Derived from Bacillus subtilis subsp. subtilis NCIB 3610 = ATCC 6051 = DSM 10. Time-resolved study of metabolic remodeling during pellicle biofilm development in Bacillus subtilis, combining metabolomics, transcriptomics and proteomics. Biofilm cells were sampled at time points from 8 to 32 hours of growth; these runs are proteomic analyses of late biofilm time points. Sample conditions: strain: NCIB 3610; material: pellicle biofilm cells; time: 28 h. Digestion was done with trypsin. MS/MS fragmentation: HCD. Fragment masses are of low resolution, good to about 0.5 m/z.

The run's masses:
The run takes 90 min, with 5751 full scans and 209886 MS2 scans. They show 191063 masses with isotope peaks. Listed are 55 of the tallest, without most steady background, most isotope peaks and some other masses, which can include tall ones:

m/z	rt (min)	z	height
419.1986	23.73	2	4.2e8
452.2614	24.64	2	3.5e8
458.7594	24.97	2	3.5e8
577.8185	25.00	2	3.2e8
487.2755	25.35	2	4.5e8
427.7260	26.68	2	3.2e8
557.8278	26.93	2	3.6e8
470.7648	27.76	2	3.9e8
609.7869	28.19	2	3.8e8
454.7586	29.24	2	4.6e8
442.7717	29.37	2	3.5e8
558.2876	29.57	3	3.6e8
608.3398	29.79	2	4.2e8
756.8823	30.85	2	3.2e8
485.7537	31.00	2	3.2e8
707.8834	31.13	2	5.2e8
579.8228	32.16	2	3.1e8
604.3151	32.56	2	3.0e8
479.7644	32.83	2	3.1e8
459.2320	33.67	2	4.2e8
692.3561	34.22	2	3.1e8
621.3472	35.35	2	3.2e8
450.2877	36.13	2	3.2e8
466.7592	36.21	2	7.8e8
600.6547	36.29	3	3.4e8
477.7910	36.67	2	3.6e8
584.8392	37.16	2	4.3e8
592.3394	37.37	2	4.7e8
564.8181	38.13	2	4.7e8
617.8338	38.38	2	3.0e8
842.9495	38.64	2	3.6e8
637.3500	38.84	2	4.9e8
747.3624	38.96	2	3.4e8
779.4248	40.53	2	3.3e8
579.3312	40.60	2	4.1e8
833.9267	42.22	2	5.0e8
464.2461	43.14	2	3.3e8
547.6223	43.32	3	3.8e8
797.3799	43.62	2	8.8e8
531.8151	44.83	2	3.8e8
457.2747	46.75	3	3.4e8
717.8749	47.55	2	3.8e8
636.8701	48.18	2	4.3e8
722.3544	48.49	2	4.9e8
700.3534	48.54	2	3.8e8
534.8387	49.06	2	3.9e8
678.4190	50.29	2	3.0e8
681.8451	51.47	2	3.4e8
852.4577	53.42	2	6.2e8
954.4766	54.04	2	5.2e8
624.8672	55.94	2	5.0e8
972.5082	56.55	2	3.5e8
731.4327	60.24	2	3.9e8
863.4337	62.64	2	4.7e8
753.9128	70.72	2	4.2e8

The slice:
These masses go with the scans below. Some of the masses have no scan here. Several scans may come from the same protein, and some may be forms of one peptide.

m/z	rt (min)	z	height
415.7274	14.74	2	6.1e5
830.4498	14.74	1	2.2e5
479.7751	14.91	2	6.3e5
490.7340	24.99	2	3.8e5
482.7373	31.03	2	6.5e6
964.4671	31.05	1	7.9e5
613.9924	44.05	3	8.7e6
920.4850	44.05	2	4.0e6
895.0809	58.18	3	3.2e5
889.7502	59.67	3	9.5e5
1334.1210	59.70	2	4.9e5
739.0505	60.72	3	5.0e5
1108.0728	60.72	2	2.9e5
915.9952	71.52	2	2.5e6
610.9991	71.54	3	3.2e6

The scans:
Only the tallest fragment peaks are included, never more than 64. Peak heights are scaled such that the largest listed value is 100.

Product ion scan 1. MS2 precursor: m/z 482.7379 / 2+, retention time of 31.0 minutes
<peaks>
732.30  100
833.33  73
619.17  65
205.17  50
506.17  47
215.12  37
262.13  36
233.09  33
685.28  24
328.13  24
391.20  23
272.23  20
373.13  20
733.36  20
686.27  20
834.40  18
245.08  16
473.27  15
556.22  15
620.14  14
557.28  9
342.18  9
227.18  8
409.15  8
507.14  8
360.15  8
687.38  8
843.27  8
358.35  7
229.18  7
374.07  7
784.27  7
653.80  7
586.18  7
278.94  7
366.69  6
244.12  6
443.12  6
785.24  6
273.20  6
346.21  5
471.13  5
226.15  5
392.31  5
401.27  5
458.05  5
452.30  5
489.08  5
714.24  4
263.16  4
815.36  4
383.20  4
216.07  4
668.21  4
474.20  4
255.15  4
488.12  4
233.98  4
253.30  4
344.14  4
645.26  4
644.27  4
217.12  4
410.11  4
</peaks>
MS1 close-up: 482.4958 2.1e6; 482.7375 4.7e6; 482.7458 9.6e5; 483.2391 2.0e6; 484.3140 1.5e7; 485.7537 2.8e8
Identified fragments: 262.13 = y2 +DK; 391.20 = y3 +E; 506.17 = y4 +D; 619.17 = y5 +L; 732.30 = y6 +L; 366.69 = y6++; 833.33 = y7 +T; 233.09 = b2 +MT; 346.21 = b3 +L; 244.12 = y2-H2O; 245.08 = y2-NH3; 373.13 = y3-H2O; 488.12 = y4-H2O; 714.24 = y6-H2O; 815.36 = y7-H2O; 215.12 = b2-H2O; 328.13 = b3-H2O; 556.22 = b5-H2O; 685.28 = b6-H2O; 205.17 = a2; 392.31 = y3 isotope; 507.14 = y4 isotope; 620.14 = y5 isotope; 733.36 = y6 isotope; 834.40 = y7 isotope
Possible sequences: {"MTLLDEDK": "99%"}
From: Plipastatin synthase subunit C (ppsC, P39847)

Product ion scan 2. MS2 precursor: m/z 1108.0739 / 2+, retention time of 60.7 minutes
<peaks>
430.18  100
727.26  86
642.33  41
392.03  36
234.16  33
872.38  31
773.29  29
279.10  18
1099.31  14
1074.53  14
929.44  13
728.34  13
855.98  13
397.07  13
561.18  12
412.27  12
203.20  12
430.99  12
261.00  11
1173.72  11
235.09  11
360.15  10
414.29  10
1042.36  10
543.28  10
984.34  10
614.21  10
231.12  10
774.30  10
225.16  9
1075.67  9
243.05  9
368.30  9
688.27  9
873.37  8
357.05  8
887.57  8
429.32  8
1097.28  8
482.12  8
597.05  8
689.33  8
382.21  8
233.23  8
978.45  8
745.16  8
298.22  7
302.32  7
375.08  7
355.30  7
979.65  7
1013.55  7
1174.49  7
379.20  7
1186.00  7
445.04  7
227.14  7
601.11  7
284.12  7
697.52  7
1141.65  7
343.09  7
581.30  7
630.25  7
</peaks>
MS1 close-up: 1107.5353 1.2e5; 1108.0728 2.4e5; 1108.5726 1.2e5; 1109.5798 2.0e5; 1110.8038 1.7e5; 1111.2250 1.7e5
Identified fragments: 234.16 = y2 +SK; 430.18 = y4 +PV; 543.28 = y5 +L; 630.25 = y6 +S; 727.26 = y7 +P; 929.44 = y9 +SD; 1042.36 = y10 +I; 1141.65 = y11 +V; 855.98 = y16++; 279.10 = b2 +DY; 392.03 = b3 +L; 642.33 = b5 +LH; 773.29 = b6 +M; 872.38 = b7 +V; 1074.53 = b9 +SD; 1173.72 = b10 +V; 412.27 = y4-H2O; 261.00 = b2-H2O; 375.08 = b3-NH3; 614.21 = a5; 1099.31 = parent-H2O++; 430.99 = y4 isotope; 728.34 = y7 isotope; 774.30 = b6 isotope; 873.37 = b7 isotope; 1075.67 = b9 isotope
Possible sequences: {"DYLLHMVSDVISDPSLPVSK": "99%"}
From: Plipastatin synthase subunit C (ppsC, P39847)

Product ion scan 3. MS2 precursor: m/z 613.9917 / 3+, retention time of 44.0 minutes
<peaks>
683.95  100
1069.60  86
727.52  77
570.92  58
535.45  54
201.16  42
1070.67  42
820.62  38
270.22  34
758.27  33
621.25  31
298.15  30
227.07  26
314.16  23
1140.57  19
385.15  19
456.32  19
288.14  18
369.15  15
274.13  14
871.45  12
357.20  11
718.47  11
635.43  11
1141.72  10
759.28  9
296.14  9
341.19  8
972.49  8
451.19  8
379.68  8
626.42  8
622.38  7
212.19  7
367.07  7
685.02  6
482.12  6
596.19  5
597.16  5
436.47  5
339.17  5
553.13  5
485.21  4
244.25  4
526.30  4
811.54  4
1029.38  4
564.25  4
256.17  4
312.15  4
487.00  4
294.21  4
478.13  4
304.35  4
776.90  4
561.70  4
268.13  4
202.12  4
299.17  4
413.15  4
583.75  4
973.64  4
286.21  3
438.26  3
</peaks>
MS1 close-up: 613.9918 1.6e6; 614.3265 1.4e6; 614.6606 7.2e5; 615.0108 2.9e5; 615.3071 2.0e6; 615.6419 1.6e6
Identified fragments: 451.19 = y3 +FER; 564.25 = y4 +L; 621.25 = y5 +G; 758.27 = y6 +H; 379.68 = y6++; 871.45 = y7 +L; 972.49 = y8 +T; 487.00 = y8++; 1069.60 = y9 +P; 535.45 = y9++; 357.20 = y9+++; 1140.57 = y10 +A; 570.92 = y10++; 635.43 = y11++ +E; 683.95 = y12++ +P; 727.52 = y13++ +S; 776.90 = y14++ +V; 820.62 = y15++ +S; 201.16 = b2 +TV; 288.14 = b3 +S; 718.47 = y13-H2O++; 369.15 = b4-H2O; 456.32 = y12+++ or b5-H2O; 622.38 = y5 isotope; 759.28 = y6 isotope; 973.64 = y8 isotope; 1070.67 = y9 isotope; 1141.72 = y10 isotope
Possible sequences: {"TVSVSPEAPTLHGLFER": "99%"}
From: Plipastatin synthase subunit C (ppsC, P39847)

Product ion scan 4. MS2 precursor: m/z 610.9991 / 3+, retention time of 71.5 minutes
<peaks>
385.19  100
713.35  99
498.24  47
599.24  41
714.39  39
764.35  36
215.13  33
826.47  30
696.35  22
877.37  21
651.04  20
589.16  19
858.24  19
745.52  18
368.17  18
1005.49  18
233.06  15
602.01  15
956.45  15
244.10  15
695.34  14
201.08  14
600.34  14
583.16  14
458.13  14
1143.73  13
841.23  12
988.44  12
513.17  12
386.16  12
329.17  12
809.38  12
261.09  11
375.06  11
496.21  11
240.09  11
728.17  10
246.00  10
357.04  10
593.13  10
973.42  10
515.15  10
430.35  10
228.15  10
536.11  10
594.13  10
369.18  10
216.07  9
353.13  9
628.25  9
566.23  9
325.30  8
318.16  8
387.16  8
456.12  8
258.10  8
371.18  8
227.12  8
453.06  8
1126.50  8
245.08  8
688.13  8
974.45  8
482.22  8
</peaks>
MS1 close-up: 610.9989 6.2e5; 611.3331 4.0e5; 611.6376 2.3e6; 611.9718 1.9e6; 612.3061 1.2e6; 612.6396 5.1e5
Identified fragments: 385.19 = y3 +PIR; 498.24 = y4 +I; 599.24 = y5 +T; 713.35 = y6 +N; 826.47 = y7 +I; 973.42 = y8 +F; 1143.73 = y10 +GL; 215.13 = b2 +DV; 458.13 = b4 +EN; 589.16 = b5 +M; 688.13 = b6 +V; 1005.49 = b9 +GLF; 368.17 = y3-NH3; 695.34 = y6-H2O; 696.35 = y6-NH3; 1126.50 = y10-NH3; 809.38 = y7-NH3 or y14++; 858.24 = b8 or y15++; 386.16 = y3 isotope; 600.34 = y5 isotope; 714.39 = y6 isotope; 974.45 = y8 isotope
Possible sequences: {"DVENMVGLFINTIPIR": "99%"}
From: Plipastatin synthase subunit C (ppsC, P39847)

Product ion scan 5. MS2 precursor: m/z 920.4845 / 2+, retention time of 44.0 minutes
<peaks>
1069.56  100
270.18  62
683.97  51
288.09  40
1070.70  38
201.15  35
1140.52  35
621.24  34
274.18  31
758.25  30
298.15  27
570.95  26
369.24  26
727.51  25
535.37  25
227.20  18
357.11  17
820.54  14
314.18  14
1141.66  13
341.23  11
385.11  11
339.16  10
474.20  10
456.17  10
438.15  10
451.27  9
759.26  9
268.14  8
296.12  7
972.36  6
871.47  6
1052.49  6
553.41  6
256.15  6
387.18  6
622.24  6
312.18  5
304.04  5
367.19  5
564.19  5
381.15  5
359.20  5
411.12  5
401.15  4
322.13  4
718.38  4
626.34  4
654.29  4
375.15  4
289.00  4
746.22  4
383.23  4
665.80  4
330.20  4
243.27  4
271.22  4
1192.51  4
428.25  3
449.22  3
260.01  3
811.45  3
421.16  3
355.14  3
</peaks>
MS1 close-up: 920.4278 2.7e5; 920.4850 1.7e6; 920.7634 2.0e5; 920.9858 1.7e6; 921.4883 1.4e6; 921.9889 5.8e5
Same neutral mass as scan 3, in a different charge state and at about the same time. Recurring here: that scan's y7, y9, y9++, y10, y10++, y12++, y13++ and y15++.
Identified fragments: 304.04 = y2 +ER; 451.27 = y3 +F; 564.19 = y4 +L; 621.24 = y5 +G; 758.25 = y6 +H; 871.47 = y7 +L; 1069.56 = y9 +PT; 535.37 = y9++; 1140.52 = y10 +A; 570.95 = y10++; 683.97 = y12++ +PE; 727.51 = y13++ +S; 820.54 = y15++ +SV; 201.15 = b2 +TV; 288.09 = b3 +S; 387.18 = b4 +V; 474.20 = b5 +S; 1052.49 = y9-NH3; 270.18 = b3-H2O; 369.24 = b4-H2O; 456.17 = b5-H2O; 260.01 = a3; 359.20 = a4; 622.24 = y5 isotope; 759.26 = y6 isotope; 1070.70 = y9 isotope; 1141.66 = y10 isotope
Possible sequences: {"TVSVSPEAPTLHGLFER": "99%"}
From: Plipastatin synthase subunit C (ppsC, P39847)

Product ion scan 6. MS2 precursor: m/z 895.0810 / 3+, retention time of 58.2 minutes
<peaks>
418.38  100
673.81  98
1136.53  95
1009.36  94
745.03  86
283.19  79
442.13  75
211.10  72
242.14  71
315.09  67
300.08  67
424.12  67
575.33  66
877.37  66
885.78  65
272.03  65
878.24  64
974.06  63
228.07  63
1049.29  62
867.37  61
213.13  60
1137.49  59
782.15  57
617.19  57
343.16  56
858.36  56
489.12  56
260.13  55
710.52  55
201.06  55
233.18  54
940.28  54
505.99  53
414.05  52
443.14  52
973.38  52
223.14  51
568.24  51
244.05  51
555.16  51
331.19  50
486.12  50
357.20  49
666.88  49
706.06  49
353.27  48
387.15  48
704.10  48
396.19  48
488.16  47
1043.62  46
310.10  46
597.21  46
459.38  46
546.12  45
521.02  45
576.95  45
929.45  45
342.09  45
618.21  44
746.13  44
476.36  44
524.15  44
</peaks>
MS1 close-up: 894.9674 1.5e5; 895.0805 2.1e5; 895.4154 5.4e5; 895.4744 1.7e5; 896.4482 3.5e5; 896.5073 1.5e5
Identified fragments: 260.13 = y2 +LK; 331.19 = y3 +A; 418.38 = y4 +S; 546.12 = y5 +Q; 617.19 = y6 +A; 858.36 = y8 +IQ; 973.38 = y9 +D; 1136.53 = y10 +Y; 673.81 = y12++ +PL; 505.99 = b4; 706.06 = b6 +AE; 940.28 = b8 +AY; 1137.49 = y10 isotope
Possible sequences: {"DM[+15.9949]NEAEAYSYFPLYDIQAQSALK": "99%"}
From: Plipastatin synthase subunit C (ppsC, P39847)

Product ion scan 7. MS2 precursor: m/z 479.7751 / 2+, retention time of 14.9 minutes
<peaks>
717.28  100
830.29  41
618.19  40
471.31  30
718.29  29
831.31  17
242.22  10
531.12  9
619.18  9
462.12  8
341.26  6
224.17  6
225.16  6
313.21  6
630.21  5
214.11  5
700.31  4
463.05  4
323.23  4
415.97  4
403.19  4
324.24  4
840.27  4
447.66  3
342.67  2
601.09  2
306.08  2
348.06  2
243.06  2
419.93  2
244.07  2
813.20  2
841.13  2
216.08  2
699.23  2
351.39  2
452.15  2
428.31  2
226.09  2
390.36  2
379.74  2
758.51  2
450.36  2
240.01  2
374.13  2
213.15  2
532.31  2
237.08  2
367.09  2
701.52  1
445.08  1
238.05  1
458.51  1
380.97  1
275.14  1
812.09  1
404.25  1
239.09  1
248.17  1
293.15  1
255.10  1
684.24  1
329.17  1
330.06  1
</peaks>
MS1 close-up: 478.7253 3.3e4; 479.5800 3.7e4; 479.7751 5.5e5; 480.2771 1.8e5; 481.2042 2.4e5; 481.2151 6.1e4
Identified fragments: 403.19 = y3 +NNR; 531.12 = y4 +Q; 618.19 = y5 +S; 717.28 = y6 +V; 830.29 = y7 +I; 242.22 = b2 +KI; 341.26 = b3 +V; 700.31 = y6-NH3; 224.17 = b2-H2O; 323.23 = b3-H2O; 214.11 = a2; 313.21 = a3; 404.25 = y3 isotope; 532.31 = y4 isotope; 619.18 = y5 isotope; 718.29 = y6 isotope; 831.31 = y7 isotope
Possible sequences: {"KIVSQNNR": "99%"}
From: Plipastatin synthase subunit C (ppsC, P39847)

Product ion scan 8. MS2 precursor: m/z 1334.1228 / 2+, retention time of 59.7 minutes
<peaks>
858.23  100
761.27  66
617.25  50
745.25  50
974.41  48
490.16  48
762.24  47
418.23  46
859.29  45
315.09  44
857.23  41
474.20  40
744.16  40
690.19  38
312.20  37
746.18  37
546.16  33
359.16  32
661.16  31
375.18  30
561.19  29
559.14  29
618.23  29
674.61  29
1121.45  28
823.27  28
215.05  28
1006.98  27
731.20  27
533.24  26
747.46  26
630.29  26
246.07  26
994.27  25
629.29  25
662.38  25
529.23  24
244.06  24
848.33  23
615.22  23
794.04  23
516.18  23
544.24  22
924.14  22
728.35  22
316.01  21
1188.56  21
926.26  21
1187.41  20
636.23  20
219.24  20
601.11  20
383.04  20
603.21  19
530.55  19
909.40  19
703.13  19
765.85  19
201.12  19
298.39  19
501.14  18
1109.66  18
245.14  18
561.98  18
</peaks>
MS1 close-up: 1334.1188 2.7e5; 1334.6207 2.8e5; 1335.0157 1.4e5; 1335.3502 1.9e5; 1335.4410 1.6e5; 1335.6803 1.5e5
Relative to scan 6, the neutral mass is about 15.99 Da lighter. The peaks in common include that scan's y4, y5 and y6. Moved by the same mass: scan 6's b4 to 490.16, b6 to 690.19, b8 to 924.14.
Identified fragments: 418.23 = y4; 546.16 = y5 +Q; 617.25 = y6 +A; 745.25 = y7 +Q; 747.46 = y13++; 490.16 = b4; 561.19 = b5 +A; 690.19 = b6 +E; 761.27 = b7 +A; 924.14 = b8 +Y; 529.23 = y5-NH3; 728.35 = y7-NH3; 744.16 = b7-NH3; 994.27 = b9-NH3; 533.24 = a5
Possible sequences: {"DMNEAEAYSYFPLYDIQAQSALK": "99%"}
From: Plipastatin synthase subunit C (ppsC, P39847)

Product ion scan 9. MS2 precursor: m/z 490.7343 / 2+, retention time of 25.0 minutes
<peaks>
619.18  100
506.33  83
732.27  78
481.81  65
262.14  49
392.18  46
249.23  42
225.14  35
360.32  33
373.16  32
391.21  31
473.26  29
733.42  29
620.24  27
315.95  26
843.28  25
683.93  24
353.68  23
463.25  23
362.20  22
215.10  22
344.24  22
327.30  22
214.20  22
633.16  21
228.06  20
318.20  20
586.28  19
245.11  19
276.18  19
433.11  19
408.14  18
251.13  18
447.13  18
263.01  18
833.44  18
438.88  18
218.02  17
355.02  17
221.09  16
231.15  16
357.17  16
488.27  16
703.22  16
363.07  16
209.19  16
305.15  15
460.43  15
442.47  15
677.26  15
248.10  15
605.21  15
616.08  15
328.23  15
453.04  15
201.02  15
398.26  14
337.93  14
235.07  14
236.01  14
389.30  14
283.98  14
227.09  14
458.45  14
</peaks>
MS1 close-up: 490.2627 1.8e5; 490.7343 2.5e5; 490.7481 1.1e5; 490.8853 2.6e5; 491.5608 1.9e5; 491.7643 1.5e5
Compared with scan 1, the neutral mass is about 15.99 Da heavier. The peaks in common include that scan's y2, y3, y4, y5, y6 and y7. Moved by the same mass: scan 1's b2 to 249.23, b3 to 362.20.
Identified fragments: 262.14 = y2 +DK; 391.21 = y3 +E; 506.33 = y4 +D; 619.18 = y5 +L; 732.27 = y6 +L; 833.44 = y7 +T; 249.23 = b2 +M[+15.9949]T; 362.20 = b3 +L; 231.15 = b2-H2O; 344.24 = b3-H2O; 221.09 = a2; 481.81 = parent-H2O++; 620.24 = y5 isotope; 733.42 = y6 isotope
Possible sequences: {"M[+15.9949]TLLDEDK": "99%"}
From: Plipastatin synthase subunit C (ppsC, P39847)

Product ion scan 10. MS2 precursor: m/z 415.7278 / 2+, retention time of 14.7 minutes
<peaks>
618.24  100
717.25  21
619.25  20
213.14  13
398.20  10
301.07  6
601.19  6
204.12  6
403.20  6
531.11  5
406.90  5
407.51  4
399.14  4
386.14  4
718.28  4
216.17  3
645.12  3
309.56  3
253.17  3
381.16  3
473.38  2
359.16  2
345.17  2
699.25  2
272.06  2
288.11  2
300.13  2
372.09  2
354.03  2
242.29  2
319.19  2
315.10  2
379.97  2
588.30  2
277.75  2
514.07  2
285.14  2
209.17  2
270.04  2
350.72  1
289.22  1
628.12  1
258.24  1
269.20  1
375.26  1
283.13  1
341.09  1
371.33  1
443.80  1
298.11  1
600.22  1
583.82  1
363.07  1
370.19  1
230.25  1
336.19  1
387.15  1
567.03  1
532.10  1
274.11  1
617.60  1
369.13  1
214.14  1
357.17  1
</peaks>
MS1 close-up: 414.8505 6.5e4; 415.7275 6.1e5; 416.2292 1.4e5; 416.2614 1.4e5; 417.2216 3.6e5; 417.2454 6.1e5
Against scan 7, this peptide measures about 128.09 Da lighter. Recurring here: that scan's y3, y5 and y6. Shifted by that mass: that scan's b3 to 213.14 (b2 here).
Identified fragments: 403.20 = y3 +NNR; 618.24 = y5 +SQ; 717.25 = y6 +V; 359.16 = y6++; 213.14 = b2 +IV; 386.14 = y3-NH3; 601.19 = y5-NH3; 699.25 = y6-H2O; 387.15 = y3-NH3 isotope; 619.25 = y5 isotope; 718.28 = y6 isotope
Possible sequences: {"IVSQNNR": "90%"}
From: Plipastatin synthase subunit C (ppsC, P39847)

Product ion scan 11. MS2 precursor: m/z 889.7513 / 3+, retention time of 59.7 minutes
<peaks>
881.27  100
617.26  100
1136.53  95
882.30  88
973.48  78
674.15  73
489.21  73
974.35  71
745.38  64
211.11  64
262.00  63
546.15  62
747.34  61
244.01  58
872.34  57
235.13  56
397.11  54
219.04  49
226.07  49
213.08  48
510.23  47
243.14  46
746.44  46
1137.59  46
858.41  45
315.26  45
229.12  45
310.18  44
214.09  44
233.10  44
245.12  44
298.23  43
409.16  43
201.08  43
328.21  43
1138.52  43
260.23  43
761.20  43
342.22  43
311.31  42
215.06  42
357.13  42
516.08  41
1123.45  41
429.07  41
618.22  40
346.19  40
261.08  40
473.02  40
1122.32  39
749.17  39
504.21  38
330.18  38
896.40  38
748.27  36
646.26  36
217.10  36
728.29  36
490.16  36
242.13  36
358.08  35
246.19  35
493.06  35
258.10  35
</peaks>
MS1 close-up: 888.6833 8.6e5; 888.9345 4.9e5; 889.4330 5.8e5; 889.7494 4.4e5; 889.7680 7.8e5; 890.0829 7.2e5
The same neutral mass as scan 8, in a different charge state and at about the same time. The peaks in common include scan 8's b7, y5, y6, y7 and y13++.
Identified fragments: 260.23 = y2 +LK; 546.15 = y5 +QSA; 617.26 = y6 +A; 745.38 = y7 +Q; 858.41 = y8 +I; 973.48 = y9 +D; 1136.53 = y10 +Y; 747.34 = y13++ +FPL; 872.34 = y15++ +SY; 761.20 = b7; 242.13 = y2-H2O; 219.04 = a2; 618.22 = y6 isotope; 1137.59 = y10 isotope
Possible sequences: {"DMNEAEAYSYFPLYDIQAQSALK": "99%"}
From: Plipastatin synthase subunit C (ppsC, P39847)

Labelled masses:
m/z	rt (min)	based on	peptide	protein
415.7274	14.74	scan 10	IVSQNNR	ppsC
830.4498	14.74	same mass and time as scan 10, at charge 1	IVSQNNR	ppsC
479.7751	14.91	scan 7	KIVSQNNR	ppsC
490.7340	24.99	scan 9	M[+15.9949]TLLDEDK	ppsC
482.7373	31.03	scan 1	MTLLDEDK	ppsC
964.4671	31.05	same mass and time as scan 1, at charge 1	MTLLDEDK	ppsC
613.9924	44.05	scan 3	TVSVSPEAPTLHGLFER	ppsC
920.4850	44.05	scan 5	TVSVSPEAPTLHGLFER	ppsC
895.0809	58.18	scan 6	DM[+15.9949]NEAEAYSYFPLYDIQAQSALK	ppsC
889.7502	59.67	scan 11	DMNEAEAYSYFPLYDIQAQSALK	ppsC
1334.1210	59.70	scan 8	DMNEAEAYSYFPLYDIQAQSALK	ppsC
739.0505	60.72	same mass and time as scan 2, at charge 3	DYLLHMVSDVISDPSLPVSK	ppsC
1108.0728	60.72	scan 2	DYLLHMVSDVISDPSLPVSK	ppsC
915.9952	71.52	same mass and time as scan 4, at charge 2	DVENMVGLFINTIPIR	ppsC
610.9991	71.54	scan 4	DVENMVGLFINTIPIR	ppsC

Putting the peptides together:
- Scans 1, 2, 3, 4, 5, 6, 7, 8, 9, 10 and 11: 7 peptides of Plipastatin synthase subunit C (ppsC, P39847). These scans cover residues 287-302, 320-342, 418-445 and 448-472 of its 2555 residues.